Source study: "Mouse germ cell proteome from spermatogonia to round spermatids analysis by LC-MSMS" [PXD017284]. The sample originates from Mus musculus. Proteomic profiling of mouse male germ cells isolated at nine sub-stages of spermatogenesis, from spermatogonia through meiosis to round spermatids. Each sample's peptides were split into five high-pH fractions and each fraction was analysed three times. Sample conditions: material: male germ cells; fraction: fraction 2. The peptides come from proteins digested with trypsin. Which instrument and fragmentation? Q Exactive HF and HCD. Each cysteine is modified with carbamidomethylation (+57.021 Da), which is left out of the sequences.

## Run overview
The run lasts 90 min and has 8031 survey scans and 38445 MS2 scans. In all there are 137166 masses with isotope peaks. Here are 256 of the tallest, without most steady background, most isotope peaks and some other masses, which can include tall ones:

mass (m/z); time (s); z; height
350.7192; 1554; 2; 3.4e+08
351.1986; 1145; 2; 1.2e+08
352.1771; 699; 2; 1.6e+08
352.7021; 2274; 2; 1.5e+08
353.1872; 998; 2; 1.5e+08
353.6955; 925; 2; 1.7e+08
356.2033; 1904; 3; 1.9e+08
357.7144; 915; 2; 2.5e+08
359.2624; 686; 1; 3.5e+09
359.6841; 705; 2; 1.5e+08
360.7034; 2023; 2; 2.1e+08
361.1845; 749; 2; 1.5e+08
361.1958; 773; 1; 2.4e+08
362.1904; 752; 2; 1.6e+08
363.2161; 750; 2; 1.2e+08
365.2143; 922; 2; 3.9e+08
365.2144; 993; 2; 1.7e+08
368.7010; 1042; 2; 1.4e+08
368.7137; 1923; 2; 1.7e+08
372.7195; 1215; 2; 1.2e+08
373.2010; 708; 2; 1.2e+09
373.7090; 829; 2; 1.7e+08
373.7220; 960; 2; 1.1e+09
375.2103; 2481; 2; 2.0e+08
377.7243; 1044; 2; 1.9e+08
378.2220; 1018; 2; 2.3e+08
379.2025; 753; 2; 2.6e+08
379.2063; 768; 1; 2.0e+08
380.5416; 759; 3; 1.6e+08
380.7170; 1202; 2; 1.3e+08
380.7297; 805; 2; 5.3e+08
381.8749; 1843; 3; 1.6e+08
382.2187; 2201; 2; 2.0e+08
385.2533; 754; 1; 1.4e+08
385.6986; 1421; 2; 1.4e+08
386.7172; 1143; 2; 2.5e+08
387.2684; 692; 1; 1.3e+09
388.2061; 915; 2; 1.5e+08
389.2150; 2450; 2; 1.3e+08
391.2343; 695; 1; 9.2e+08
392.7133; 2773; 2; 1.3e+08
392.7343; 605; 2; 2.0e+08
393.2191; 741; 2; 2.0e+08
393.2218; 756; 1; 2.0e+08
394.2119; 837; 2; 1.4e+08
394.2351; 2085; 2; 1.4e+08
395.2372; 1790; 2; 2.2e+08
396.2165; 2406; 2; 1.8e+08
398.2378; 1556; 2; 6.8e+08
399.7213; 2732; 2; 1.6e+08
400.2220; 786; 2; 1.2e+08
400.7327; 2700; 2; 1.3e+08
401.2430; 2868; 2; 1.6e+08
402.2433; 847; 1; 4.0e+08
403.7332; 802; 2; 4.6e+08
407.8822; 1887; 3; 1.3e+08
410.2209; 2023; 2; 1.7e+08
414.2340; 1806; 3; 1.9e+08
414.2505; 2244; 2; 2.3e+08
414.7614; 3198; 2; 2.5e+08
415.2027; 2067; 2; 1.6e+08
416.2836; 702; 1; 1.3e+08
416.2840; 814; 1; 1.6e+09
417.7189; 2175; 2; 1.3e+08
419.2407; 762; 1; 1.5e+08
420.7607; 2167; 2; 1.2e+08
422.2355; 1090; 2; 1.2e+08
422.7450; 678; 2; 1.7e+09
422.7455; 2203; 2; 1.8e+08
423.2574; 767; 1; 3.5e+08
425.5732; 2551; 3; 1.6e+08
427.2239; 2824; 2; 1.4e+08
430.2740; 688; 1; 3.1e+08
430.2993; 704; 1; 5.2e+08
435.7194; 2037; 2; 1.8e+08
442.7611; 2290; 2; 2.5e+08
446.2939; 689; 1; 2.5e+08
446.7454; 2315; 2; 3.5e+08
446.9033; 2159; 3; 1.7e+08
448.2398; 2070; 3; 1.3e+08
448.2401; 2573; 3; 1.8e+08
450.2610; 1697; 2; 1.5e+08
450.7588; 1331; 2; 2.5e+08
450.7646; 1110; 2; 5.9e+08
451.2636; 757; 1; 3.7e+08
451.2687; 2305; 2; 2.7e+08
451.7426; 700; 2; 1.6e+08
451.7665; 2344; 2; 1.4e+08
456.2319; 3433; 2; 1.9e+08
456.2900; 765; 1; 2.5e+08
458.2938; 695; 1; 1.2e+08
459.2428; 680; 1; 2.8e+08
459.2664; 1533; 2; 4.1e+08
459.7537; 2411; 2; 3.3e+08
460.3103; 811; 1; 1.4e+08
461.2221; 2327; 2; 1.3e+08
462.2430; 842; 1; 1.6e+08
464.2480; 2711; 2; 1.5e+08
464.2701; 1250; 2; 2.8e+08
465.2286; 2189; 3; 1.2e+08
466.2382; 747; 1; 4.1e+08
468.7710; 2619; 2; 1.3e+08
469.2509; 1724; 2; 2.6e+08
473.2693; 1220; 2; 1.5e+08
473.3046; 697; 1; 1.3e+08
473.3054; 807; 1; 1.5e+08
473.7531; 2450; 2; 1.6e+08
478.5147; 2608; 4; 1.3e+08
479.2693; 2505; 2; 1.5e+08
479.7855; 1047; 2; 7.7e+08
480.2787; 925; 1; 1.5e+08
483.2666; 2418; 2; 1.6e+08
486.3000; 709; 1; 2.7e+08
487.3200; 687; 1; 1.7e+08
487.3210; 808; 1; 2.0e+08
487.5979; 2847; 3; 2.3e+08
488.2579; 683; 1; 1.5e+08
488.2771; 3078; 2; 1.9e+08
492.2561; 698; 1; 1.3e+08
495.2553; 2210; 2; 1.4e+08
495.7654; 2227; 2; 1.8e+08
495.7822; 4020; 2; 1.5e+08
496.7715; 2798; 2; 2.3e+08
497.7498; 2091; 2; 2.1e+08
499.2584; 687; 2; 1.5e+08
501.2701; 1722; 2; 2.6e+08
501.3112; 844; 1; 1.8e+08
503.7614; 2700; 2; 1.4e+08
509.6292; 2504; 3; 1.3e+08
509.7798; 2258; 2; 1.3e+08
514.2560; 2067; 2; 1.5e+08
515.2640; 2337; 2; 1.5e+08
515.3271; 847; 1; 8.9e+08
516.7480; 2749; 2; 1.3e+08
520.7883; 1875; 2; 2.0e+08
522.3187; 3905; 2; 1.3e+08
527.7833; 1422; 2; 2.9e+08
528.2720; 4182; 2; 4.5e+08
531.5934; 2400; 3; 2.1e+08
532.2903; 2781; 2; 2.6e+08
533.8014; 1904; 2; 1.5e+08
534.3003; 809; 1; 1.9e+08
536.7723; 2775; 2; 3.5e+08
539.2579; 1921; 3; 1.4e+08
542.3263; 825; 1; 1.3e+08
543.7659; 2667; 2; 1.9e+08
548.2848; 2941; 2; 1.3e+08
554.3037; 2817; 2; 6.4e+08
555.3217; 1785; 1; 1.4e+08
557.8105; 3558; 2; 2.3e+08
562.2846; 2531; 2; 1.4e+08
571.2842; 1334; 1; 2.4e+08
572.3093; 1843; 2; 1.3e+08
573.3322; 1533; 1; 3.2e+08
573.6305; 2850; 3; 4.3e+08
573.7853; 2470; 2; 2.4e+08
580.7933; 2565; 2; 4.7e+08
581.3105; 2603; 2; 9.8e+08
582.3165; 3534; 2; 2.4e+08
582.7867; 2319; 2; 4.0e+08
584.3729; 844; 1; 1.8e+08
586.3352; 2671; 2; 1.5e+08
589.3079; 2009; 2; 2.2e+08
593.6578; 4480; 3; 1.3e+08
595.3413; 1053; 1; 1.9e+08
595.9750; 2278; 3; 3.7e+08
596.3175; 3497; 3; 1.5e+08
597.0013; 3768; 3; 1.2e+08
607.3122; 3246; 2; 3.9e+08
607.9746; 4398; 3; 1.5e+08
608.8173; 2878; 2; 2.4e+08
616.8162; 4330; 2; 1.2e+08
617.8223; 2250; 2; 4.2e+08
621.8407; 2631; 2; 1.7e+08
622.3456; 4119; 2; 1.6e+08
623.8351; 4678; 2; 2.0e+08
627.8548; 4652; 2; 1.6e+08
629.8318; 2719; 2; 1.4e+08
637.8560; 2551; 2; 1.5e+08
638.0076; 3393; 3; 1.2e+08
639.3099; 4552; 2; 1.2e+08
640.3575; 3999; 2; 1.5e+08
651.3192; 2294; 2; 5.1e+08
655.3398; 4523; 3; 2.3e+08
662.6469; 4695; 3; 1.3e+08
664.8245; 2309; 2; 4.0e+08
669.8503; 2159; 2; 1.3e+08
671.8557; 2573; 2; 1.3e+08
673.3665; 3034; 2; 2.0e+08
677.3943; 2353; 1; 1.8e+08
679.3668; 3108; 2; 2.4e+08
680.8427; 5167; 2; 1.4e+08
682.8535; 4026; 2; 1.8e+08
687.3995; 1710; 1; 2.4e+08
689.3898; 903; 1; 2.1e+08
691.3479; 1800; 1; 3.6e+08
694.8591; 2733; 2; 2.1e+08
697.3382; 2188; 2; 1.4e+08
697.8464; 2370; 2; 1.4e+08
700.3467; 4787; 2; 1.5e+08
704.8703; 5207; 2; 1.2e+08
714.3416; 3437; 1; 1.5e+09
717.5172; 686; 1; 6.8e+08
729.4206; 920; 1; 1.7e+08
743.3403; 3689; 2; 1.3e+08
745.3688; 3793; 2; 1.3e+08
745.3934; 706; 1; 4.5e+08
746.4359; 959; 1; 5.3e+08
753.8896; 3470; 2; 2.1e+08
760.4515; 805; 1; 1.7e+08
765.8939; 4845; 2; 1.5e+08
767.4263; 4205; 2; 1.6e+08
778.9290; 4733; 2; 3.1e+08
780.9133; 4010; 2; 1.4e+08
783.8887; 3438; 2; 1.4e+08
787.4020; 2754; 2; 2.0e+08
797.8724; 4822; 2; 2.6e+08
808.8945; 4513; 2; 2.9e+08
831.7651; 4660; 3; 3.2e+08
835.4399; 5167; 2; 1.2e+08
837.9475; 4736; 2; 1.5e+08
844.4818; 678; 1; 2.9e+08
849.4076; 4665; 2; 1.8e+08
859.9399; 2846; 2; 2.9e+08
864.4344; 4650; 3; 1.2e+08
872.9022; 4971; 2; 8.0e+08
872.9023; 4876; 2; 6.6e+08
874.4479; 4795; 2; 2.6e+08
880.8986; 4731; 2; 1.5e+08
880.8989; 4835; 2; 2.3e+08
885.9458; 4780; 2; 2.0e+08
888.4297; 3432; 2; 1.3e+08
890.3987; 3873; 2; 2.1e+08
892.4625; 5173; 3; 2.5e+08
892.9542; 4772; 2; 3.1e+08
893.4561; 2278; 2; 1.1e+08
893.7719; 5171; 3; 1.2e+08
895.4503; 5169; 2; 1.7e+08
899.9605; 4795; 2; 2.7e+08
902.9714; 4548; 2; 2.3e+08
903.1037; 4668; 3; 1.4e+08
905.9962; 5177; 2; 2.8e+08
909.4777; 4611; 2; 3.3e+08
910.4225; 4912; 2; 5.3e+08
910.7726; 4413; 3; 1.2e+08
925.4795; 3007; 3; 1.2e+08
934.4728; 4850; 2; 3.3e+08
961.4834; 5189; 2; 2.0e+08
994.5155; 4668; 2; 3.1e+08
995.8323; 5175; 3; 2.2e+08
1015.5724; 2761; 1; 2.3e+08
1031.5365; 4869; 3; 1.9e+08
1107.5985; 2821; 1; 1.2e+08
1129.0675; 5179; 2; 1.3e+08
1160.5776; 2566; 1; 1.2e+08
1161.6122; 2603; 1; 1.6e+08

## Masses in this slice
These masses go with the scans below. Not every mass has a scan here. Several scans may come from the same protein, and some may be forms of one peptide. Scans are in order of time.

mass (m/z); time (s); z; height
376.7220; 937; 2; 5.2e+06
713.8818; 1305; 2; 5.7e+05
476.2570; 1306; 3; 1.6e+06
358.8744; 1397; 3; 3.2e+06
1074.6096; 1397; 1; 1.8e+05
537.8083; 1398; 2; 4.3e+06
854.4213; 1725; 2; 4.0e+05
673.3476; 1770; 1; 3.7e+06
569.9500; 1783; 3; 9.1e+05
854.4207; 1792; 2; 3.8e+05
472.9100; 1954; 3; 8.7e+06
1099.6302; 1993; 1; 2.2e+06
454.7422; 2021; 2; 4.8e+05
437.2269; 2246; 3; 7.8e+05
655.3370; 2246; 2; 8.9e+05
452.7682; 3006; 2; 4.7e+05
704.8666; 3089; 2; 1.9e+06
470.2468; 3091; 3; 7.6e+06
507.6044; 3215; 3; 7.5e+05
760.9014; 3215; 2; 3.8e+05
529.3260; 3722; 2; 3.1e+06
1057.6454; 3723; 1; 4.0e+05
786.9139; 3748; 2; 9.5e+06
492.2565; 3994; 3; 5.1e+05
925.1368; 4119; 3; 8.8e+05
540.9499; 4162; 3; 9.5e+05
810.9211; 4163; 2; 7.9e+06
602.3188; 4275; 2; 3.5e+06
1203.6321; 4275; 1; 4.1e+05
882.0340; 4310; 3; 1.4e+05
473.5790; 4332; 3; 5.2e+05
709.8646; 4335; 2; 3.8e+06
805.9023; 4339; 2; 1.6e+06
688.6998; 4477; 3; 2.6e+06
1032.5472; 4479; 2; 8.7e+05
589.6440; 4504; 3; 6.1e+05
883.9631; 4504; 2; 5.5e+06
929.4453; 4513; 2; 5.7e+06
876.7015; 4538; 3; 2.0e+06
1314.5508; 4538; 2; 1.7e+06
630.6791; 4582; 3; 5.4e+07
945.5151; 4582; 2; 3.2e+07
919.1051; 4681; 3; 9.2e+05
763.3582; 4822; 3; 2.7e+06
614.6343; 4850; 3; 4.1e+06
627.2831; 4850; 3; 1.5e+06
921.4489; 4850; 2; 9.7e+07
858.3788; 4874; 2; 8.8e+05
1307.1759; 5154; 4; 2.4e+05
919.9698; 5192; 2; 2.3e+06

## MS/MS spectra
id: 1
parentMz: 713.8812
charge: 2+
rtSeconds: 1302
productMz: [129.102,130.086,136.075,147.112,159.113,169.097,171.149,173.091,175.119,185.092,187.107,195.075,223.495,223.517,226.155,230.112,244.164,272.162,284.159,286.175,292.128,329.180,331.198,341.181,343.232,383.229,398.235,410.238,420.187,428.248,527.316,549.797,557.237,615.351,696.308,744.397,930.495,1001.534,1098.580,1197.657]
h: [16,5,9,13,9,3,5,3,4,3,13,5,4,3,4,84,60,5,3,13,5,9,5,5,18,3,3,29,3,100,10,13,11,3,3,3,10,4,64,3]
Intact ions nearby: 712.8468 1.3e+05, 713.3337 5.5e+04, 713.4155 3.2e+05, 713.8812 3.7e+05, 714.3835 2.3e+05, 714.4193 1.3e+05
Marked peaks:
y1 +R: 175.119
y5: 615.351
y6 +E: 744.397
y8 +SV: 930.495
y9 +A: 1001.534
y10 +P: 1098.580
y10^2: 549.797
y11 +V: 1197.657
b2 +TQ: 230.112
b3 +V: 329.180
Suggested sequence: TQVPASVESQKPR
Probability correct: 0.99
From: BBSome complex member BBS4 (Bbs4, Q8C1Z7)

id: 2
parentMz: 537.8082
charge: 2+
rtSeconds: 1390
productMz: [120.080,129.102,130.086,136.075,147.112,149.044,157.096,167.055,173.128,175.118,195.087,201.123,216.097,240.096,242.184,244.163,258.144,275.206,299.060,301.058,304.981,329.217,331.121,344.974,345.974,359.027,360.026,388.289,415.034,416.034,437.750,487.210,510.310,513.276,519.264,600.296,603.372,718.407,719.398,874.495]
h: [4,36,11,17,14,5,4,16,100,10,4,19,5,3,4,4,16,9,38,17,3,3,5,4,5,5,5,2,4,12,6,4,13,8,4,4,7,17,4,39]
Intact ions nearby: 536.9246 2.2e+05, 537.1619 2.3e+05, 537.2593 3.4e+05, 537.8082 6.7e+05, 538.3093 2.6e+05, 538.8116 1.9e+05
Marked peaks:
y1 +K: 147.112
y2 +K: 275.206
y3 +I: 388.289
y5 +SQ: 603.372
y6 +D: 718.407
y8 +GV: 874.495
y8^2: 437.750
b2 +SL: 201.123
b3 +G: 258.144
y1-H2O: 129.102
y1-NH3: 130.086
a2: 173.128
int GV: 157.096
int SQ: 216.097
int IK: 242.184
int DSQ: 331.121
Suggested sequence: SLGVDSQIKK
Probability correct: 0.99
From: Phospholipase A-2-activating protein (Plaa, P27612)

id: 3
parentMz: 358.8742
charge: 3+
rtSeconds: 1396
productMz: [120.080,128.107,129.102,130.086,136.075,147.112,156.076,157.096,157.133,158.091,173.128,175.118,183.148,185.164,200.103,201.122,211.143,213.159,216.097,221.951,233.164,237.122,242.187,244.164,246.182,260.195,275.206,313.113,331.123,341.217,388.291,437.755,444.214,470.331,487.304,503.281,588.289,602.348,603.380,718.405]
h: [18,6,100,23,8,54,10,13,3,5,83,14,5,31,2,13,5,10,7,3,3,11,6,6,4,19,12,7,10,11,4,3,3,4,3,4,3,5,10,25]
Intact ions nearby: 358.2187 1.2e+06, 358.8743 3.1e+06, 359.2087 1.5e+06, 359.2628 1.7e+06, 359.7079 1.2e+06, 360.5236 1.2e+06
The same neutral mass as scan 2, in a different charge state and at about the same time. The peaks in common include scan 2's b2, y1, y2, y3, y5, y6 and y8^2.
Marked peaks:
y1 +K: 147.112
y2 +K: 275.206
y3 +I: 388.291
y5 +SQ: 603.380
y6 +D: 718.405
y8^2 +GV: 437.755
b2 +SL: 201.122
y1-H2O: 129.102
y1-NH3: 130.086
a2: 173.128
int GV: 157.096
int SQ: 216.097
int IK: 242.187
int DSQ-H2O: 313.113
int DSQ: 331.123
Suggested sequence: SLGVDSQIKK
Probability correct: 0.99
From: Phospholipase A-2-activating protein (Plaa, P27612)

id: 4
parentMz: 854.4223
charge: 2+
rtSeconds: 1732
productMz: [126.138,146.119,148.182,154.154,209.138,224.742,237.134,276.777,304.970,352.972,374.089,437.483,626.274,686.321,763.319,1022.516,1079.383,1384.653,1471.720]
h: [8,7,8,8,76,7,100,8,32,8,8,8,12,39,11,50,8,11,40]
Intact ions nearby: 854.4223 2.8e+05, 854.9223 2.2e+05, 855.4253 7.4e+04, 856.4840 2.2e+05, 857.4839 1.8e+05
Marked peaks:
y9: 1022.516
y14: 1471.720
b2 +HV: 237.134
b7: 686.321
a2: 209.138
int PPSTNE: 626.274
Suggested sequence: HVSSGAFPPSTNEHLK
Probability correct: 0.60
Lower-ranked matches: anything else [0.40]
From: Glutaredoxin-3 (Glrx3, Q9CQM9), if the peptide is right

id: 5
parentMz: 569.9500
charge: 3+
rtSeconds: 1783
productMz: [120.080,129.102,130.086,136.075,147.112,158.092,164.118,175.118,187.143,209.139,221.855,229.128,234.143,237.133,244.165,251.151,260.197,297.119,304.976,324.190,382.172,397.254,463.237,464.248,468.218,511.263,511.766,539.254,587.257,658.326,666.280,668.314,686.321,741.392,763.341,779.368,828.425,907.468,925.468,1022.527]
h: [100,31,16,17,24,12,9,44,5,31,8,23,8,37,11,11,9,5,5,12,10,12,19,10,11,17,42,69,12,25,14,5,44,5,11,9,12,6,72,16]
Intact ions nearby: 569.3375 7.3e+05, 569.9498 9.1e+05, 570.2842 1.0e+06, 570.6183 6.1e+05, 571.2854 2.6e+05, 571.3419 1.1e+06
Marked peaks:
y1 +K: 147.112
y2 +L: 260.197
y3 +H: 397.254
y6 +TNE: 741.392
y7 +S: 828.425
y8 +P: 925.468
y8^2: 463.237
y9 +P: 1022.527
y9^2: 511.766
b2 +HV: 237.133
b5 +SSG: 468.218
b6 +A: 539.254
b7 +F: 686.321
y1-H2O: 129.102
y1-NH3: 130.086
y8-H2O: 907.468
b7-H2O: 668.314
a2: 209.139
a6: 511.263
a7: 658.326
int HL: 251.151
int PSTNEH: 666.280
immonium F: 120.080
Suggested sequence: HVSSGAFPPSTNEHLK
Probability correct: 0.99
From: Glutaredoxin-3 (Glrx3, Q9CQM9)

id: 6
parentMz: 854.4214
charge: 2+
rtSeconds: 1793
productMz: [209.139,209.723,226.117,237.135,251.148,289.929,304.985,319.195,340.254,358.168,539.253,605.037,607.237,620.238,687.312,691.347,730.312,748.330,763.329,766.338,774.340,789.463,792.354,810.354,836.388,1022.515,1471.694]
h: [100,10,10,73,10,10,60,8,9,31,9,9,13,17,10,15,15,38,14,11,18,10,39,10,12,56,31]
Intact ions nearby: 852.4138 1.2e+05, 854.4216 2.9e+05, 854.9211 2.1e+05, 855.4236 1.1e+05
The same neutral mass as scan 5, at another charge and at about the same time. The peaks in common include that scan's b2, b6 and y9.
Marked peaks:
y9: 1022.515
y14: 1471.694
b2 +HV: 237.135
b6: 539.253
a2: 209.139
int HL: 251.148
Suggested sequence: HVSSGAFPPSTNEHLK
Probability correct: 0.60
Lower-ranked matches: anything else [0.40]
From: Glutaredoxin-3 (Glrx3, Q9CQM9), if the peptide is right

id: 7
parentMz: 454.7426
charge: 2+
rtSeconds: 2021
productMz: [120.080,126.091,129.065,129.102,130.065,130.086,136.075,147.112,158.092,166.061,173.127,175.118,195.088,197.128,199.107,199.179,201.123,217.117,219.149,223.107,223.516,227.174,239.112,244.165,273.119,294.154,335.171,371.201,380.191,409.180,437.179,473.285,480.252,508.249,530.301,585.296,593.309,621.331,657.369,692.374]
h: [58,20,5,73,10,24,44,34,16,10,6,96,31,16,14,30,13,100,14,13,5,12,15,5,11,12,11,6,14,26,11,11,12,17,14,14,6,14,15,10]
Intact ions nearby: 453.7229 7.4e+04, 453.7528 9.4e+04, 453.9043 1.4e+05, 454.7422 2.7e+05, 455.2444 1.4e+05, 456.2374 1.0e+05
Marked peaks:
y2 +PT: 217.117
b2 +GH: 195.088
b3 +V: 294.154
b4 +D: 409.180
b5 +V: 508.249
b6 +L: 621.331
b7 +A: 692.374
y2-H2O: 199.107
a5: 480.252
Suggested sequence: GHVDVLAPT
Probability correct: 0.99
From: ATP-dependent RNA helicase DDX1 (Ddx1, Q91VR5)

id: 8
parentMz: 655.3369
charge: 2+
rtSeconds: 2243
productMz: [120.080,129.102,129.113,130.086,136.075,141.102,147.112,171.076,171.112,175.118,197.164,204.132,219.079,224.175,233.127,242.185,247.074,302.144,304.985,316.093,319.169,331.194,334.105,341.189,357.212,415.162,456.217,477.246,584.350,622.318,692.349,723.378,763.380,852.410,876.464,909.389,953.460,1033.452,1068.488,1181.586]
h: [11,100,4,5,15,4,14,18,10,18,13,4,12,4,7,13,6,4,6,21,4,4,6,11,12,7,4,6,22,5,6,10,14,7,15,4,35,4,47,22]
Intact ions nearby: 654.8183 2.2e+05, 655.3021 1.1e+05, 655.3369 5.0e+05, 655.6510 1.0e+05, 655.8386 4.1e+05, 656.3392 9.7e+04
Marked peaks:
y1 +R: 175.118
y3 +SG: 319.169
y7: 723.378
y8 +E: 852.410
y9 +T: 953.460
y9^2: 477.246
y10 +N[Deamidated]: 1068.488
y11 +L: 1181.586
b2 +KL: 242.185
b3 +N[Deamidated]: 357.212
y3-NH3: 302.144
b2-H2O: 224.175
immonium F: 120.080
immonium R: 129.113
Suggested sequence: KLN[Deamidated]TETFGVSGR
Probability correct: 0.99
From: Protein LSM14 homolog B (Lsm14b, Q8CGC4)

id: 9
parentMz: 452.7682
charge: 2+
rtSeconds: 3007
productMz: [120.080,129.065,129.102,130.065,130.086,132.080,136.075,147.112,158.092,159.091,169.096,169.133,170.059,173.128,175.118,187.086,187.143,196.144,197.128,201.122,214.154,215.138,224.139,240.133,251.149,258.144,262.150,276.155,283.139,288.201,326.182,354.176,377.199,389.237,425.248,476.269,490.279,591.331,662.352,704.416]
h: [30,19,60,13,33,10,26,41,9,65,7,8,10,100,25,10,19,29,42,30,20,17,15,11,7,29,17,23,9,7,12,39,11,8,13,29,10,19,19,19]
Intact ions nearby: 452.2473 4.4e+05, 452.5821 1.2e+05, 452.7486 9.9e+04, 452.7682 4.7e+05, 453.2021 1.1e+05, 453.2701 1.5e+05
Marked peaks:
y1 +K: 147.112
y2 +E: 276.155
y3 +T: 377.199
y5 +TL: 591.331
y6 +L: 704.416
b2 +SL: 201.122
y1-H2O: 129.102
y1-NH3: 130.086
y2-H2O: 258.144
a2: 173.128
Suggested sequence: SLLTLTEK
Probability correct: 0.99
From: IQ motif containing GTPase activating protein 3 (Iqgap3, F8VQ29)

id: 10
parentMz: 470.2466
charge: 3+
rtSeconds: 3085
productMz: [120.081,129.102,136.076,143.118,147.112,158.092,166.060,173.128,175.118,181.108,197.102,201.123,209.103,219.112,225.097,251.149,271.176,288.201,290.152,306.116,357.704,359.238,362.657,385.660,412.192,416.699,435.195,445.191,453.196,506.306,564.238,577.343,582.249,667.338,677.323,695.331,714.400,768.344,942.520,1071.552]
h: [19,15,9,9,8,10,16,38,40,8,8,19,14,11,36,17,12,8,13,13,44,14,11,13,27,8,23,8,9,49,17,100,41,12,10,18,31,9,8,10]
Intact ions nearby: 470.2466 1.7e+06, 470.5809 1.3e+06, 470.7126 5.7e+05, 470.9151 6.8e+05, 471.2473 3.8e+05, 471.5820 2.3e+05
Marked peaks:
y1 +R: 175.118
y2 +I: 288.201
y3 +A: 359.238
y4 +F: 506.306
y5 +A: 577.343
y6 +H: 714.400
y6^2: 357.704
y8 +DI: 942.520
y9 +E: 1071.552
b2 +HS: 225.097
b5 +IED: 582.249
b6 +I: 695.331
b7^2 +H: 416.699
y1-NH3: 158.092
y2-NH3: 271.176
b5-H2O: 564.238
b6-H2O: 677.323
a2: 197.102
a6: 667.338
int SI-CO: 173.128
int HA-CO: 181.108
int SI: 201.123
int HA: 209.103
int AF: 219.112
int IH: 251.149
int SIED: 445.191
immonium F: 120.081
Suggested sequence: HSIEDIHAFAIR
Probability correct: 0.99
From: Protein FAM114A2 (Fam114a2, Q8VE88)

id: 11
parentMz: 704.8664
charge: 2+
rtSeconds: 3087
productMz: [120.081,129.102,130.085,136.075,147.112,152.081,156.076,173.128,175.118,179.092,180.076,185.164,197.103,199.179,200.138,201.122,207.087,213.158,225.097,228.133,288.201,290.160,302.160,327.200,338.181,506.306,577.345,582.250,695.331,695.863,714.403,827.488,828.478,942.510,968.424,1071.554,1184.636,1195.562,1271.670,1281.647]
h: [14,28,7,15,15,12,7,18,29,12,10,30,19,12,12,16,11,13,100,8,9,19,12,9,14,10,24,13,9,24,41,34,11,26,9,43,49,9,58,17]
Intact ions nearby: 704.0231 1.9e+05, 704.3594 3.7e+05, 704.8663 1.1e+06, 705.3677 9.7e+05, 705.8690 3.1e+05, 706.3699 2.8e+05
The same neutral mass as scan 10, at another charge and at about the same time. Shared peaks include scan 10's b6, y1, y2, y4, y5, y6, y8 and y9.
Marked peaks:
y1 +R: 175.118
y2 +I: 288.201
y4 +FA: 506.306
y5 +A: 577.345
y6 +H: 714.403
y7 +I: 827.488
y8 +D: 942.510
y9 +E: 1071.554
y10 +I: 1184.636
y11 +S: 1271.670
b2 +HS: 225.097
b3 +I: 338.181
b5 +ED: 582.250
b6 +I: 695.331
b2-H2O: 207.087
a2: 197.103
precursor-H2O^2: 695.863
int SI-CO: 173.128
int SI: 201.122
immonium F: 120.081
Suggested sequence: HSIEDIHAFAIR
Probability correct: 0.99
From: Protein FAM114A2 (Fam114a2, Q8VE88)

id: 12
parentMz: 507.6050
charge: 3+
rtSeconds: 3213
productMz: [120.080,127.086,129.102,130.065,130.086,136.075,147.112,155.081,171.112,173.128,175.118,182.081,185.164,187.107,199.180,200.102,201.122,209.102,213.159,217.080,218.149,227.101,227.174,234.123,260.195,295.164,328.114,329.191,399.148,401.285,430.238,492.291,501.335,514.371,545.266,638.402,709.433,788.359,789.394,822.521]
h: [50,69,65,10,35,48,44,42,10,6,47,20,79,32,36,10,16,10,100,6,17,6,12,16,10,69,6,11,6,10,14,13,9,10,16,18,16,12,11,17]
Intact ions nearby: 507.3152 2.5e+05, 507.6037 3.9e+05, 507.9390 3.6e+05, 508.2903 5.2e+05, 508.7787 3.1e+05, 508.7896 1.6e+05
Marked peaks:
y1 +K: 147.112
y2 +A: 218.149
y5 +AVL: 501.335
y6 +H: 638.402
y7 +A: 709.433
y8 +L: 822.521
b2 +GP: 155.081
b4 +ED: 399.148
y1-H2O: 129.102
y1-NH3: 130.086
y2-NH3: 201.122
a2: 127.086
Suggested sequence: GPEDTAQLAHAVLAK
Probability correct: 0.99
From: Syntaxin-binding protein 2 (Stxbp2, Q64324)

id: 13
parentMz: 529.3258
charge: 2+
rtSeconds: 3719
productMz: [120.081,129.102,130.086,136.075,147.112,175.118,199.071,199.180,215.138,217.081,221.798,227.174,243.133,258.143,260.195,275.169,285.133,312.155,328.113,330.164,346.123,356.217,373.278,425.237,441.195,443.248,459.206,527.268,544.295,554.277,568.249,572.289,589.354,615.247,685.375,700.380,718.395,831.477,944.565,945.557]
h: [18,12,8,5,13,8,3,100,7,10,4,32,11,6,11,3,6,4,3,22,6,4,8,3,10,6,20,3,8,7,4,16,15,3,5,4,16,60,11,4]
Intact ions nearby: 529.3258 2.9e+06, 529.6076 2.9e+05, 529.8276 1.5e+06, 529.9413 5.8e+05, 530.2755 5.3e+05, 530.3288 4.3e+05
Marked peaks:
y1 +K: 147.112
y2 +I: 260.195
y3 +L: 373.278
y5 +SE: 589.354
y6 +E: 718.395
y7 +L: 831.477
y8 +I: 944.565
b2 +II: 227.174
b6: 685.375
y1-H2O: 129.102
y1-NH3: 130.086
y6-H2O: 700.380
a2: 199.180
int ES-H2O: 199.071
int LE-CO: 215.138
int ES: 217.081
int LE: 243.133
int LES-H2O: 312.155
int ESE-H2O: 328.113
int LES: 330.164
int ESE: 346.123
int ILE: 356.217
int ILES: 443.248
int LESE: 459.206
Suggested sequence: IILESELIK
Probability correct: 0.99
From: tRNA (32-2'-O)-methyltransferase regulator THADA (Thada, A8C756)

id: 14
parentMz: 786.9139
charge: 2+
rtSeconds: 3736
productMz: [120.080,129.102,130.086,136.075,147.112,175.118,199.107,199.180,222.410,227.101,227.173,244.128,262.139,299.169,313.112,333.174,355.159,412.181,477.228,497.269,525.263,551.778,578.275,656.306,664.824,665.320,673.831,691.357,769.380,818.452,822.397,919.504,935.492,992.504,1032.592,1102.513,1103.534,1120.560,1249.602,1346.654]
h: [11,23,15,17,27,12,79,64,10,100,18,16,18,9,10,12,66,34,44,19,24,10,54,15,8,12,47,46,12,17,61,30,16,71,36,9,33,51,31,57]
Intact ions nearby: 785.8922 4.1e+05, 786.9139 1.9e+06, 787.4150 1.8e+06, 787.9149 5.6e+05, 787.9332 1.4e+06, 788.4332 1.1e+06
Marked peaks:
y1 +K: 147.112
y2 +D: 262.139
y3 +A: 333.174
y5 +GS: 477.228
y6 +T: 578.275
y7 +L: 691.357
y8 +M: 822.397
y10 +GL: 992.504
y11 +Q: 1120.560
y12 +E: 1249.602
y13 +P: 1346.654
y13^2: 673.831
b2 +IL: 227.173
y1-H2O: 129.102
y1-NH3: 130.086
y2-H2O: 244.128
y11-NH3: 1103.534
y11-H2O^2: 551.778
y13-H2O^2: 664.824
y13-NH3^2: 665.320
a2: 199.180
int PE-CO: 199.107
int PE: 227.101
int QGL: 299.169
int PEQ: 355.159
int PEQG: 412.181
int PEQGL: 525.263
int PEQGLM: 656.306
Suggested sequence: ILPEQGLMLTGSADK
Probability correct: 0.99
From: Phospholipase A-2-activating protein (Plaa, P27612)

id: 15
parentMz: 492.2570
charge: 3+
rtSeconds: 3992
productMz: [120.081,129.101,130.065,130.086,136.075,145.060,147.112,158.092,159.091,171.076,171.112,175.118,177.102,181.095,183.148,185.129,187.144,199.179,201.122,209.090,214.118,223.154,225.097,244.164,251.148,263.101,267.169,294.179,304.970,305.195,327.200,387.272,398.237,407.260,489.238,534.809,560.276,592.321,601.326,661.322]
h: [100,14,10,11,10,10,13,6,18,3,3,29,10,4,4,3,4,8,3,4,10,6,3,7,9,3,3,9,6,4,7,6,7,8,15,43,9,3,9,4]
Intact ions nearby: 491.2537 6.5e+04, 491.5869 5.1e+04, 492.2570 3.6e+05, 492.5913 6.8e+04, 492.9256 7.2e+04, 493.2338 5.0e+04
Marked peaks:
y1 +R: 175.118
y3 +VL: 387.272
y5^2 +AE: 294.179
y9^2: 534.809
y10^2 +D: 592.321
b2 +SG: 145.060
y1-NH3: 158.092
int FD: 263.101
immonium F: 120.081
Suggested sequence: SGFDPLRDAEVLR
Probability correct: 0.99
From: Annexin A11 (Anxa11, P97384)

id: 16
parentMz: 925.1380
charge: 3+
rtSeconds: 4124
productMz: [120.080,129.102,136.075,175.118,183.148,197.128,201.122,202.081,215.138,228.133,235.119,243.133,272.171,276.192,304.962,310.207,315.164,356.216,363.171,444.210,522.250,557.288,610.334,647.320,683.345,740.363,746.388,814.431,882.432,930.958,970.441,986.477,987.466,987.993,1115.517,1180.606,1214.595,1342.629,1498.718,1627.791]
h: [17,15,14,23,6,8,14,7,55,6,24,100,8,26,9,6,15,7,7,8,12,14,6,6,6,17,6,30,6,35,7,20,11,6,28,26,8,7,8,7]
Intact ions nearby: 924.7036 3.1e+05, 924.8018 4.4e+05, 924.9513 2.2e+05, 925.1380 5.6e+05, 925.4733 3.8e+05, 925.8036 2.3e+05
Marked peaks:
y1 +R: 175.118
y5: 610.334
y7 +GF: 814.431
y9 +GD: 986.477
y10 +E: 1115.517
y11 +V: 1214.595
y12 +Q: 1342.629
y14 +GV: 1498.718
y16^2 +HQ: 882.432
y17^2 +P: 930.958
b2 +LE: 243.133
b3 +L: 356.216
b5 +SN: 557.288
a2: 215.138
int LS: 201.122
int SN: 202.081
int NL: 228.133
int PH: 235.119
int LSN: 315.164
int ELSN: 444.210
int PHQGVQ: 647.320
immonium F: 120.080
Suggested sequence: LELSNLEIPHQGVQVEGDGFNHAIR isolated at M+1
Probability correct: 0.99
From: Mediator of RNA polymerase II transcription subunit 14 (Med14, A2ABV5)

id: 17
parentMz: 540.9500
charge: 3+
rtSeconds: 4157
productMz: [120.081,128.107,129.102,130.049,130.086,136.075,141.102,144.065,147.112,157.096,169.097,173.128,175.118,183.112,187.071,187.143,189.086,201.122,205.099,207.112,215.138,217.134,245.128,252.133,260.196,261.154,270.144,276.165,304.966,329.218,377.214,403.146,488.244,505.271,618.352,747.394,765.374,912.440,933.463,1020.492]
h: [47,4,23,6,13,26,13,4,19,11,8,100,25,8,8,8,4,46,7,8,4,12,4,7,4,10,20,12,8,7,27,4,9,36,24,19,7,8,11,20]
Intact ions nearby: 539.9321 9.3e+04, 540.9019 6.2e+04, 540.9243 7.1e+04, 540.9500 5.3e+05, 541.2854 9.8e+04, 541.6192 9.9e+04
Marked peaks:
y1 +R: 175.118
y2 +T: 276.165
y3 +T: 377.214
y4 +Q: 505.271
y5 +L: 618.352
y6 +E: 747.394
y8 +GE: 933.463
y9 +S: 1020.492
b2 +SI: 201.122
y4-NH3: 488.244
b2-H2O: 183.112
a2: 173.128
int GE: 187.071
int SGEE: 403.146
Suggested sequence: SILSSLSGEELQTTR
Probability correct: 0.99
From: Protein FAM114A2 (Fam114a2, Q8VE88)

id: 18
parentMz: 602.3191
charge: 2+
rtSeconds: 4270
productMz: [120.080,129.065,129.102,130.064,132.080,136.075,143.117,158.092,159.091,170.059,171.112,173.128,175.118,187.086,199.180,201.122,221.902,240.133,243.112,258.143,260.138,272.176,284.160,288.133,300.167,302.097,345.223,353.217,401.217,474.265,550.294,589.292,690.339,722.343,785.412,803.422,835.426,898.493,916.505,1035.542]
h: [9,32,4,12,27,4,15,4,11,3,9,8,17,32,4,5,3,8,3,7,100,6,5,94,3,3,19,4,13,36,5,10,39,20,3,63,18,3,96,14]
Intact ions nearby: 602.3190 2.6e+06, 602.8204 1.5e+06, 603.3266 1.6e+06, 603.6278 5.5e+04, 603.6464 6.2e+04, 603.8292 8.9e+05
Marked peaks:
y1 +R: 175.118
y3 +GL: 345.223
y4 +E: 474.265
y5 +D: 589.292
y6 +T: 690.339
y7 +L: 803.422
y8 +L: 916.505
b2 +TW: 288.133
b3 +L: 401.217
y1-NH3: 158.092
y7-H2O: 785.412
y8-H2O: 898.493
a2: 260.138
int GL-CO: 143.117
int GL: 171.112
int WL-CO: 272.176
int WL: 300.167
int DEG: 302.097
immonium W: 159.091
Suggested sequence: TWLLTDEGLR
Probability correct: 0.99
From: RNA polymerase II-associated protein 1 (Rpap1, Q80TE0)

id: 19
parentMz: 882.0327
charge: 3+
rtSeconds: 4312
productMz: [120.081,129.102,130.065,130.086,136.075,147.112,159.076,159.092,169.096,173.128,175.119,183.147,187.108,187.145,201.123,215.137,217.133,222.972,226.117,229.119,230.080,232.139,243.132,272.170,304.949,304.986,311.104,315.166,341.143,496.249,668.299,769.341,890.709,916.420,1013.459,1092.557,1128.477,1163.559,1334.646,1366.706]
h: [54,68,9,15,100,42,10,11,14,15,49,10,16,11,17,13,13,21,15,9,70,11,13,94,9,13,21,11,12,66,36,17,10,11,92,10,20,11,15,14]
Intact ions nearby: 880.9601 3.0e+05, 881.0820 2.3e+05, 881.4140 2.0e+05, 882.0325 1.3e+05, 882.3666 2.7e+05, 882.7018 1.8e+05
Marked peaks:
y1 +R: 175.119
y4 +SAY: 496.249
y6 +GN[Deamidated]: 668.299
y7 +T: 769.341
y8 +F: 916.420
y9 +P: 1013.459
y10 +D: 1128.477
b2 +YM[Oxidation]: 311.104
int SA: 159.076
immonium F: 120.081
immonium Y: 136.075
Suggested sequence: YM[Oxidation]PGSAGMDTTMTGVDPFTGN[Deamidated]SAYR
Probability correct: 0.75
Lower-ranked matches: YMPGSAGMDTTM[Oxidation]TGVDPFTGN[Deamidated]SAYR [0.05]; anything else [0.20]
Too few site-determining ions to place the modification firmly.
From: Phospholipase A-2-activating protein (Plaa, P27612)

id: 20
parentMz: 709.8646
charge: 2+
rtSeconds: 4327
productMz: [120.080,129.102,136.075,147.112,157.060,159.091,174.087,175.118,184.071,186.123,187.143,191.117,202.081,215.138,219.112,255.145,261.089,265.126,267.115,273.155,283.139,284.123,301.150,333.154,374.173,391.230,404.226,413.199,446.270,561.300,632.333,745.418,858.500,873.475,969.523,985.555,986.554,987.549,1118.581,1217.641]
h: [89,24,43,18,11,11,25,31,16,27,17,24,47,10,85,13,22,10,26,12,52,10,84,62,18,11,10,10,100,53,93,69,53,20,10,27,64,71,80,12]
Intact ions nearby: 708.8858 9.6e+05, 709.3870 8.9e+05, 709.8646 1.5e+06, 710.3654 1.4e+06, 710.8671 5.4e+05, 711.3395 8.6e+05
Marked peaks:
y1 +R: 175.118
y4 +GTL: 446.270
y5 +N[Deamidated]: 561.300
y6 +A: 632.333
y7 +I: 745.418
y8 +L: 858.500
y9 +E: 987.549
y10 +M: 1118.581
y11 +V: 1217.641
b2 +NS: 202.081
b3 +V: 301.150
y9-H2O: 969.523
b2-H2O: 184.071
b3-H2O: 283.139
b3-NH3: 284.123
a2: 174.087
a3: 273.155
int TL-CO: 187.143
int TL: 215.138
int ME: 261.089
int MEL: 374.173
Suggested sequence: NSVMELIAN[Deamidated]GTLR
Probability correct: 0.99
From: Exportin-5 (Xpo5, Q924C1)

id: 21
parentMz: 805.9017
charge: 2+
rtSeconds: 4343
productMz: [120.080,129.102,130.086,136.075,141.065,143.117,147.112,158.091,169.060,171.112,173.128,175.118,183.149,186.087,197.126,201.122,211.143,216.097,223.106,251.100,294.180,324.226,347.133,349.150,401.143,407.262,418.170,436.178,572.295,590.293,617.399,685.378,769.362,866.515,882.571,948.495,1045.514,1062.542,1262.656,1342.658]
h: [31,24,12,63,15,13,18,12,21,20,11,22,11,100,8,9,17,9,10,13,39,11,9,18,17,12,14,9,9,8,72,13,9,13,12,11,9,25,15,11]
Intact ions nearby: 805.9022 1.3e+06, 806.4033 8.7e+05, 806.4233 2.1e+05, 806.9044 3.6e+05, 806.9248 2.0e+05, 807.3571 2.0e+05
Marked peaks:
y1 +K: 147.112
y2 +F: 294.180
y3 +I: 407.262
y5 +PL: 617.399
y8 +TDD: 948.495
y9 +N: 1062.542
y11 +SL: 1262.656
b2 +AN: 186.087
b3 +Y: 349.150
b4 +S: 436.178
y1-H2O: 129.102
y1-NH3: 130.086
y9-NH3: 1045.514
b2-NH3: 169.060
b4-H2O: 418.170
a2: 158.091
int SL-CO: 173.128
int PL-CO: 183.149
int SL: 201.122
int PL: 211.143
int NT: 216.097
int YS-CO: 223.106
int YS: 251.100
int PLI: 324.226
immonium F: 120.080
immonium Y: 136.075
Suggested sequence: ANYSLNTDDPLIFK
Probability correct: 0.99
From: Adenosine deaminase (Ada, P03958)

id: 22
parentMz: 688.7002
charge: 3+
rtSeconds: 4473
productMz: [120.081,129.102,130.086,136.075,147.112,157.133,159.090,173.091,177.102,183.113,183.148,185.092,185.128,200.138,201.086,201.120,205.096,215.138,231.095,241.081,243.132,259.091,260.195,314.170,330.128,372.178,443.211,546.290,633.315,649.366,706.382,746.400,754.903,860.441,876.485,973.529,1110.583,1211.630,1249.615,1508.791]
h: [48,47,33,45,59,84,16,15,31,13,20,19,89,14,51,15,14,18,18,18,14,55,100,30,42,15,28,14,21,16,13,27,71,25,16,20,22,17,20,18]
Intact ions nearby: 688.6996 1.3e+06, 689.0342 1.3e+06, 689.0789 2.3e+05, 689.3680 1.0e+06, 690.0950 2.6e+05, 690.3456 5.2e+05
Marked peaks:
y1 +K: 147.112
y2 +L: 260.195
y5 +GNN[Deamidated]: 546.290
y6 +S: 633.315
y7 +L: 746.400
y8 +N: 860.441
y9 +L: 973.529
y10 +H: 1110.583
y11 +T: 1211.630
y13^2 +SL: 706.382
y14 +P: 1508.791
y14^2: 754.903
b2 +LA: 185.128
b3 +E: 314.170
b4 +E: 443.211
y1-H2O: 129.102
y1-NH3: 130.086
a2: 157.133
int AE-CO: 173.091
int SL-H2O: 183.113
int PS: 185.092
int AE: 201.086
int SL: 201.120
int LT: 215.138
int EE-CO: 231.095
int EE-H2O: 241.081
int EL: 243.132
int EE: 259.091
int AEE: 330.128
int PSLTHL: 649.366
Suggested sequence: LAEELPSLTHLNLSGNN[Deamidated]LK
Probability correct: 0.85
Lower-ranked matches: LAEELPSLTHLNLSGN[Deamidated]NLK [0.15]
Too few site-determining ions to place the modification firmly.
From: Acidic leucine-rich nuclear phosphoprotein 32 family member B (Anp32b, Q9EST5)

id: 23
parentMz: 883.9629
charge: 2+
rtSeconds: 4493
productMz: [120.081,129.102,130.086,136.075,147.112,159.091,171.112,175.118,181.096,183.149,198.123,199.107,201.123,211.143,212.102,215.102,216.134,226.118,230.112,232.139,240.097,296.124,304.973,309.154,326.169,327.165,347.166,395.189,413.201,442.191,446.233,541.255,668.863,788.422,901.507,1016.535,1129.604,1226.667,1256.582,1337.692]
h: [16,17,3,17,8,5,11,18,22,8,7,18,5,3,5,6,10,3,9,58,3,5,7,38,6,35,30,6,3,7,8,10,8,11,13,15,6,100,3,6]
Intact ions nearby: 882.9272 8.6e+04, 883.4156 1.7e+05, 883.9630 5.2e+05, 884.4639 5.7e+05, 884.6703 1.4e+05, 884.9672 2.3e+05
Marked peaks:
y1 +R: 175.118
y2 +G: 232.139
y3 +N[Deamidated]: 347.166
y4 +V: 446.233
y7 +TQL: 788.422
y8 +L: 901.507
y9 +D: 1016.535
y11 +PI: 1226.667
b2 +VD: 215.102
b4 +PT: 413.201
b5 +Q: 541.255
y12-NH3: 1337.692
y12-H2O^2: 668.863
b4-H2O: 395.189
int PT-CO: 171.112
int PT-H2O: 181.096
int PI-CO: 183.149
int QP-CO: 198.123
int PT: 199.107
int PI: 211.143
int TQ-H2O: 212.102
int QP: 226.118
int TQ: 230.112
int PTQ-H2O: 309.154
int PID: 326.169
int PTQ: 327.165
int DPTQ: 442.191
Suggested sequence: VDPTQPIDLTQLVN[Deamidated]GR
Probability correct: 0.99
From: Large ribosomal subunit protein uL15m (Mrpl15, Q9CPR5)

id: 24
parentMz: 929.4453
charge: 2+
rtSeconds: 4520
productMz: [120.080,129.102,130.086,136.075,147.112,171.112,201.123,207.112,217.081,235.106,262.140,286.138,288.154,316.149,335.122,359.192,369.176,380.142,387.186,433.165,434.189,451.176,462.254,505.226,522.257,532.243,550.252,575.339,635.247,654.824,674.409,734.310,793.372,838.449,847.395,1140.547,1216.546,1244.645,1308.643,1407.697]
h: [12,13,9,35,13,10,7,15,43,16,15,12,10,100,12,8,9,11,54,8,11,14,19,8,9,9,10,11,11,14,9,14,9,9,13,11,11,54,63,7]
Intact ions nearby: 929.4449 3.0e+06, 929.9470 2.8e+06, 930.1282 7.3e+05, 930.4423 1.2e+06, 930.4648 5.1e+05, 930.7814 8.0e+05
Marked peaks:
y1 +K: 147.112
y2 +D: 262.140
y4 +SI: 462.254
y5 +I: 575.339
y6 +V: 674.409
y10: 1140.547
y12 +PA: 1308.643
y12^2: 654.824
b2 +TD: 217.081
b3 +V: 316.149
b4 +A: 387.186
b5 +Y: 550.252
y1-H2O: 129.102
y1-NH3: 130.086
y12-CH4SO: 1244.645
b4-H2O: 369.176
b5-H2O: 532.243
a3: 288.154
a4: 359.192
a5: 522.257
int VA: 171.112
int IS: 201.123
int AY-CO: 207.112
int AY: 235.106
int DVA: 286.138
int PAGFM[Oxidation]D: 635.247
immonium F: 120.080
immonium Y: 136.075
Suggested sequence: TDVAYPAGFM[Oxidation]DVISIDK
Probability correct: 0.99
From: a variant or close relative of Small ribosomal subunit protein eS4 (Rps4x, P62702)

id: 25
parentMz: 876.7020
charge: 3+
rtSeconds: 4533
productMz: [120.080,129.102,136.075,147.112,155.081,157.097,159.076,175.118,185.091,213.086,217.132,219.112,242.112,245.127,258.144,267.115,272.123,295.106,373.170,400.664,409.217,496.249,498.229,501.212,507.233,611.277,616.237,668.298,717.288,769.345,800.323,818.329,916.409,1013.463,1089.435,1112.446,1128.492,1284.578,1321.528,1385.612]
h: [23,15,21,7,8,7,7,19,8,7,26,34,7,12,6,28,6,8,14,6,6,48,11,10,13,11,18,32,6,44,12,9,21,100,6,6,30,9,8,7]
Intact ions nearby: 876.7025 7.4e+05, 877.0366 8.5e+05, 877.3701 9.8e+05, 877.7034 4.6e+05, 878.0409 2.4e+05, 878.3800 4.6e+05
Marked peaks:
y1 +R: 175.118
y3 +AY: 409.217
y4 +S: 496.249
y5 +N[Deamidated]: 611.277
y6 +G: 668.298
y7 +T: 769.345
y8 +F: 916.409
y9 +P: 1013.463
y9^2: 507.233
y10 +D: 1128.492
y12 +GV: 1284.578
y13 +T: 1385.612
b2 +YM: 295.106
b11: 1112.446
y9-H2O^2: 498.229
a2: 267.115
int GV-CO: 129.102
int PG: 155.081
int GV: 157.097
int SA: 159.076
int DP-CO: 185.091
int DP: 213.086
int PF-CO: 217.132
int PGS: 242.112
int PF: 245.127
int TGV: 258.144
int GVD: 272.123
int TGVD: 373.170
int PGSAGM: 501.212
immonium F: 120.080
immonium Y: 136.075
Suggested sequence: YMPGSAGMDTTMTGVDPFTGN[Deamidated]SAYR
Probability correct: 0.99
From: Phospholipase A-2-activating protein (Plaa, P27612)

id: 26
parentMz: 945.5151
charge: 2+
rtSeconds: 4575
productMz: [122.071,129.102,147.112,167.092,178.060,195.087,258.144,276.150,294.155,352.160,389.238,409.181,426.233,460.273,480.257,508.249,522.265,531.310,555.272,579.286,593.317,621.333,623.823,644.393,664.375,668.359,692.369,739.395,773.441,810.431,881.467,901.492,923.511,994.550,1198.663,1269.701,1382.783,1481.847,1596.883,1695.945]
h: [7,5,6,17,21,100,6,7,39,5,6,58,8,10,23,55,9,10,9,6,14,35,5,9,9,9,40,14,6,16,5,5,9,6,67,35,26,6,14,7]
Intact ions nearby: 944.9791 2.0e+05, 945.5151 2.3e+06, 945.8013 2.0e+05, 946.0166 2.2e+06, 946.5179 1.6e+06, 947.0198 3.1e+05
Compared with scan 7, the neutral mass is about 981.54 Da heavier. The peaks in common include that scan's b2, b3, b4, b5, b6 and b7. Shifted by that mass: scan 7's y2 to 1198.663 (y11 here).
Marked peaks:
y1 +K: 147.112
y3 +LE: 389.238
y4 +A: 460.273
y5 +A: 531.310
y6 +L: 644.393
y7 +E: 773.441
y8 +Q: 901.492
y11 +PTV: 1198.663
y12 +A: 1269.701
y13 +L: 1382.783
y14 +V: 1481.847
y15 +D: 1596.883
y16 +V: 1695.945
b2 +GH: 195.087
b3 +V: 294.155
b4 +D: 409.181
b5 +V: 508.249
b6 +L: 621.333
b7 +A: 692.369
b12^2: 623.823
y1-H2O: 129.102
y2-H2O: 258.144
a2: 167.092
a5: 480.257
a7: 664.375
int HVD: 352.160
int PTVQ: 426.233
int PTVQE: 555.272
int PTVQEL: 668.359
Suggested sequence: GHVDVLAPTVQELAALEK
Probability correct: 0.99
From: ATP-dependent RNA helicase DDX1 (Ddx1, Q91VR5)

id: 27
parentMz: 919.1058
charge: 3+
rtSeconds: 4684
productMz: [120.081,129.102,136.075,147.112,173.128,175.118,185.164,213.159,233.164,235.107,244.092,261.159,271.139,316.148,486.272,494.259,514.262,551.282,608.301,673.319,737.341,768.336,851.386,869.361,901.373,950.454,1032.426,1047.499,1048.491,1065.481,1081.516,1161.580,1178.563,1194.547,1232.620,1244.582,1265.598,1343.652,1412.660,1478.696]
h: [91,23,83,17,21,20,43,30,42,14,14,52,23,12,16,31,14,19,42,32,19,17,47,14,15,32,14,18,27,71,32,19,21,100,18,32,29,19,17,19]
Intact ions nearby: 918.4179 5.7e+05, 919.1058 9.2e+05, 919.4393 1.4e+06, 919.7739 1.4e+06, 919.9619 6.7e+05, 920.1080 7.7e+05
Marked peaks:
y1 +K: 147.112
y4 +PSY: 494.259
y5 +G: 551.282
y6 +G: 608.301
y7 +E: 737.341
y8 +N: 851.386
y9 +V: 950.454
y10 +D: 1065.481
y11 +I: 1178.563
y12 +S: 1265.598
y13 +F: 1412.660
b2 +VL: 213.159
b9: 1081.516
b10 +Y: 1244.582
b11 +V: 1343.652
y1-H2O: 129.102
a2: 185.164
int FS: 235.107
int NE: 244.092
int SID: 316.148
immonium F: 120.081
immonium Y: 136.075
Suggested sequence: VLYEGKEFDYVFSIDVNEGGPSYK
Probability correct: 0.99
From: Phospholipase A-2-activating protein (Plaa, P27612)

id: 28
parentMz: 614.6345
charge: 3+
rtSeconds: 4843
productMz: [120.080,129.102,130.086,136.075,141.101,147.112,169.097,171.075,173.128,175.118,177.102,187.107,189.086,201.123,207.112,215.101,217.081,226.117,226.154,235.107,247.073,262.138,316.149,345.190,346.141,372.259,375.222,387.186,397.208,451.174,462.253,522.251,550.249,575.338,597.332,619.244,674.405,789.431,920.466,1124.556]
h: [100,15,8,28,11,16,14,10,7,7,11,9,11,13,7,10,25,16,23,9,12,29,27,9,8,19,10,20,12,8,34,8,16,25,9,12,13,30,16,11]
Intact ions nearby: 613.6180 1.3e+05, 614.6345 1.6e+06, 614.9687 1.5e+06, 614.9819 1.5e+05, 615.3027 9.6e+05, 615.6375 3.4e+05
Relative to scan 24, this peptide measures about 15.99 Da lighter. The peaks in common include that scan's b3, b4, b5, y1, y2, y4, y5 and y6. Moved by the same mass: that scan's y10 to 1124.556.
Marked peaks:
y1 +K: 147.112
y2 +D: 262.138
y3 +I: 375.222
y4 +S: 462.253
y5 +I: 575.338
y6 +V: 674.405
y7 +D: 789.431
y8 +M: 920.466
y10 +GF: 1124.556
b2 +TD: 217.081
b3 +V: 316.149
b4 +A: 387.186
b5 +Y: 550.249
y1-H2O: 129.102
y1-NH3: 130.086
a2: 189.086
a5: 522.251
int PA-CO: 141.101
int PA: 169.097
int IS-CO: 173.128
int DV-CO: 187.107
int IS: 201.123
int AY-CO: 207.112
int DV: 215.101
int PAG: 226.117
int AY: 235.107
int MD: 247.073
int MDV: 346.141
immonium F: 120.080
immonium Y: 136.075
Suggested sequence: TDVAYPAGFMDVISIDK
Probability correct: 0.99
From: a variant or close relative of Small ribosomal subunit protein eS4 (Rps4x, P62702)

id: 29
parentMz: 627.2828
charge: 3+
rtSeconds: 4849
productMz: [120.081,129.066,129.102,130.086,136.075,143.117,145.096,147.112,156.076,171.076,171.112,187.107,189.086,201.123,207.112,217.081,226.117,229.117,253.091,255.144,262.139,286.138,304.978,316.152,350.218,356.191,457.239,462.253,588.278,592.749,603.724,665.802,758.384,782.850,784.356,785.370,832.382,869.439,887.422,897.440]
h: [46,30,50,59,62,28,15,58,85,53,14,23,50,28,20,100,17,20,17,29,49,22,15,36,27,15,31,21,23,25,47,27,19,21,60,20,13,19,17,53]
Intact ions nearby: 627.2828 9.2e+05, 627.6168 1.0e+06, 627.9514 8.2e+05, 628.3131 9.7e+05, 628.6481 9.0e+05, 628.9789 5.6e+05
Marked peaks:
y1 +K: 147.112
y2 +D: 262.139
y4 +SI: 462.253
y12^2: 665.802
y14^2 +AY: 782.850
y15^2 +V: 832.382
b2 +TD: 217.081
b3 +V: 316.152
y1-H2O: 129.102
y1-NH3: 130.086
a2: 189.086
int PAG: 226.117
int DVA: 286.138
immonium F: 120.081
immonium Y: 136.075
Suggested sequence: TDVAYPAGFMDVISIDK with a calcium ion in place of two protons (+37.947 Da); the site is not settled
Probability correct: 0.40
Lower-ranked matches: anything else [0.60]
From: a variant or close relative of Small ribosomal subunit protein eS4 (Rps4x, P62702), if the peptide is right

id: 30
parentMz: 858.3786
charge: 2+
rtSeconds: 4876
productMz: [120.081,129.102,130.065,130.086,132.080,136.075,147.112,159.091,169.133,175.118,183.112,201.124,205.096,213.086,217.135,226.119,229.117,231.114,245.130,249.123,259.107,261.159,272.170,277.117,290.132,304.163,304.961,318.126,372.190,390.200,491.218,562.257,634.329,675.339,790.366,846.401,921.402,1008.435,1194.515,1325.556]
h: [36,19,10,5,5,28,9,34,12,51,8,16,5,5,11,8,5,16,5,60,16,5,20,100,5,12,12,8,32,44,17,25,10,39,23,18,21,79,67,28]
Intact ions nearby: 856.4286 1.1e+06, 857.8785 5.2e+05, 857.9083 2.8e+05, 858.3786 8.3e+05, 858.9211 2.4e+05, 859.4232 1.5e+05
Marked peaks:
y1 +R: 175.118
y4 +SND: 491.218
y5 +A: 562.257
y6 +I: 675.339
y7 +D: 790.366
y8 +M: 921.402
y9 +S: 1008.435
y10 +W: 1194.515
y11 +M: 1325.556
b2 +EF: 277.117
b3 +L: 390.200
b2-H2O: 259.107
b3-H2O: 372.190
a2: 249.123
int DI-CO: 201.124
int LM-CO: 217.135
int DI: 229.117
int LM: 245.130
int FL: 261.159
int MW-CO: 290.132
int MW: 318.126
immonium F: 120.081
immonium W: 159.091
Suggested sequence: EFLMWSMDIASNDR isolated at M+1
Probability correct: 0.99
From: tRNA (32-2'-O)-methyltransferase regulator THADA (Thada, A8C756)

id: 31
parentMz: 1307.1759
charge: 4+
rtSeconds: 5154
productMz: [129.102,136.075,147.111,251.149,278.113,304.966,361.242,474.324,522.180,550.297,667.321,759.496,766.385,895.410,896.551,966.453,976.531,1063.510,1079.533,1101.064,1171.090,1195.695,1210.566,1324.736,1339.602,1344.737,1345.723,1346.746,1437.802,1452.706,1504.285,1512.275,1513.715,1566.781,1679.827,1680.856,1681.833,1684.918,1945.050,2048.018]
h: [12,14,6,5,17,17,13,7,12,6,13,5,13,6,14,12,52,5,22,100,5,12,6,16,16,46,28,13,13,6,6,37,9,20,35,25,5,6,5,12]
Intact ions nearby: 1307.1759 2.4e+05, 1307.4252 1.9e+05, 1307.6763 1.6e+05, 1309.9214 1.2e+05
Marked peaks: none made
Suggested sequence: unknown

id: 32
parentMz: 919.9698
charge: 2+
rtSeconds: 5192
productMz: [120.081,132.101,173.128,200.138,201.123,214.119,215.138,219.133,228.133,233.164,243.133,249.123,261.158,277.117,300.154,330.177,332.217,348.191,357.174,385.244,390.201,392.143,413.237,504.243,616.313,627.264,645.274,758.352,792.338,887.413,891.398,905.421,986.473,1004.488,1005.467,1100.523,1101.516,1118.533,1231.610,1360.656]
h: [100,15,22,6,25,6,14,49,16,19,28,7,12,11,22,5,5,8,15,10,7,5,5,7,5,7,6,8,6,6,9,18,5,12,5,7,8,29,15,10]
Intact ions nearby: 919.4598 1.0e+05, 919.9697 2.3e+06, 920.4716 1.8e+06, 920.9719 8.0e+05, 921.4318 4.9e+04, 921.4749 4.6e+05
Marked peaks:
y1 +L: 132.101
y2 +S: 219.133
y3 +L: 332.217
b2 +IE: 243.133
b3 +G: 300.154
b4 +L: 413.237
b7 +TDE: 758.352
b8 +F: 905.421
b9 +V: 1004.488
b10 +N: 1118.533
b11 +L: 1231.610
b12 +E: 1360.656
y2-H2O: 201.123
b8-H2O: 887.413
b9-H2O: 986.473
b10-H2O: 1100.523
a2: 215.138
a4: 385.244
int NL-CO: 200.138
int VN: 214.119
int NL: 228.133
int FL-CO: 233.164
int EF-CO: 249.123
int FL: 261.158
int EF: 277.117
int FLS-H2O: 330.177
int FLS: 348.191
int NLE: 357.174
int LEF: 390.201
int DEF: 392.143
int NLEF: 504.243
immonium F: 120.081
Suggested sequence: IEGLTDEFVNLEFLSL
Probability correct: 0.99
From: Acidic leucine-rich nuclear phosphoprotein 32 family member B (Anp32b, Q9EST5)

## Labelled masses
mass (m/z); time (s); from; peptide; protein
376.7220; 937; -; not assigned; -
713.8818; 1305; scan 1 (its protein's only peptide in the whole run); TQVPASVESQKPR; Bbs4 (rests on one peptide)
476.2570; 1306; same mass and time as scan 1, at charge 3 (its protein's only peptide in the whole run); TQVPASVESQKPR; Bbs4 (rests on one peptide)
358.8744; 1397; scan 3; SLGVDSQIKK; Plaa
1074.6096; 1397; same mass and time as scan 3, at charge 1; SLGVDSQIKK; Plaa
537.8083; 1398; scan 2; SLGVDSQIKK; Plaa
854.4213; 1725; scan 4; HVSSGAFPPSTNEHLK (uncertain); Glrx3, if the peptide is right
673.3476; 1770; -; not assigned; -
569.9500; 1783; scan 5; HVSSGAFPPSTNEHLK; Glrx3
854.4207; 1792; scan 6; HVSSGAFPPSTNEHLK (uncertain); Glrx3, if the peptide is right
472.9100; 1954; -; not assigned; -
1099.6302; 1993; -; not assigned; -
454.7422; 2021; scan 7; GHVDVLAPT; Ddx1
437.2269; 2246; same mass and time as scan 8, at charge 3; KLN[Deamidated]TETFGVSGR; Lsm14b
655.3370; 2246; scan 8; KLN[Deamidated]TETFGVSGR; Lsm14b
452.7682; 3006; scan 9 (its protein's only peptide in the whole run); SLLTLTEK; Iqgap3 (rests on one peptide)
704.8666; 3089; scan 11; HSIEDIHAFAIR; Fam114a2
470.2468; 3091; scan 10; HSIEDIHAFAIR; Fam114a2
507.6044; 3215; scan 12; GPEDTAQLAHAVLAK; Stxbp2
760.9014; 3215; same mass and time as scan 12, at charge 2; GPEDTAQLAHAVLAK; Stxbp2
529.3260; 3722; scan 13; IILESELIK; Thada
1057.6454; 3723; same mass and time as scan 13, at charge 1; IILESELIK; Thada
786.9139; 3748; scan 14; ILPEQGLMLTGSADK; Plaa
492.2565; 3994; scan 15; SGFDPLRDAEVLR; Anxa11
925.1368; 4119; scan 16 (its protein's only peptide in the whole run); LELSNLEIPHQGVQVEGDGFNHAIR isolated at M+1; Med14 (rests on one peptide)
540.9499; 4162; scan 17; SILSSLSGEELQTTR; Fam114a2
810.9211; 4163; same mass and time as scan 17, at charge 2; SILSSLSGEELQTTR; Fam114a2
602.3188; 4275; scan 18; TWLLTDEGLR; Rpap1
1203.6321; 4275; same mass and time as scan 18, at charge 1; TWLLTDEGLR; Rpap1
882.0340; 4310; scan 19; YM[Oxidation]PGSAGMDTTMTGVDPFTGN[Deamidated]SAYR (site uncertain); Plaa
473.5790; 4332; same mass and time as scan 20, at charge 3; NSVMELIAN[Deamidated]GTLR; Xpo5
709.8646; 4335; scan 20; NSVMELIAN[Deamidated]GTLR; Xpo5
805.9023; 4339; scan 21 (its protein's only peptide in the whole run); ANYSLNTDDPLIFK; Ada (rests on one peptide)
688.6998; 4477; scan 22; LAEELPSLTHLNLSGNN[Deamidated]LK (site uncertain); Anp32b
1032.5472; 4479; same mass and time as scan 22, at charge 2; LAEELPSLTHLNLSGNN[Deamidated]LK (site uncertain); Anp32b
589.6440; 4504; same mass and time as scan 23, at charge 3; VDPTQPIDLTQLVN[Deamidated]GR; Mrpl15
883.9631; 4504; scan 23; VDPTQPIDLTQLVN[Deamidated]GR; Mrpl15
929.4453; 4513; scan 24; TDVAYPAGFM[Oxidation]DVISIDK; a variant or close relative of Rps4x
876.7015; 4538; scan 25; YMPGSAGMDTTMTGVDPFTGN[Deamidated]SAYR; Plaa
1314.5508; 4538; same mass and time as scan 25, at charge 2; YMPGSAGMDTTMTGVDPFTGN[Deamidated]SAYR; Plaa
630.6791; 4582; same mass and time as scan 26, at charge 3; GHVDVLAPTVQELAALEK; Ddx1
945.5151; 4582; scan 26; GHVDVLAPTVQELAALEK; Ddx1
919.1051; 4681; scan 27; VLYEGKEFDYVFSIDVNEGGPSYK; Plaa
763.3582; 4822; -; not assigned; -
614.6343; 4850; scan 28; TDVAYPAGFMDVISIDK; a variant or close relative of Rps4x
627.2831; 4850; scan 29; TDVAYPAGFMDVISIDK, carrying a calcium ion in place of two protons (+37.947 Da) at an undetermined site (only a guess); a variant or close relative of Rps4x, if the peptide is right
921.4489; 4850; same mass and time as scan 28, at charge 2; TDVAYPAGFMDVISIDK; a variant or close relative of Rps4x
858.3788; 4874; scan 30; EFLMWSMDIASNDR isolated at M+1; Thada
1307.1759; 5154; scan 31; not assigned; -
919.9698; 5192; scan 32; IEGLTDEFVNLEFLSL; Anp32b

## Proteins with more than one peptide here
- Scans 2, 3, 14, 19, 25 and 27: 4 peptides of Phospholipase A-2-activating protein (Plaa, P27612). These scans cover residues 159-173, 394-417, 500-524 and 764-773 of its 794 residues.
- Scans 7 and 26: 2 peptides of ATP-dependent RNA helicase DDX1 (Ddx1, Q91VR5). These scans cover residues 703-720 of its 740 residues.
- Scans 10, 11 and 17: 2 peptides of Protein FAM114A2 (Fam114a2, Q8VE88). These scans cover residues 262-276 and 365-376 of its 497 residues.
- Scans 13 and 30: 2 peptides of tRNA (32-2'-O)-methyltransferase regulator THADA (Thada, A8C756). These scans cover residues 1485-1493 and 1623-1636 of its 1938 residues.
- Scans 22 and 32: 2 peptides of Acidic leucine-rich nuclear phosphoprotein 32 family member B (Anp32b, Q9EST5). These scans cover residues 34-49 and 83-101 of its 272 residues.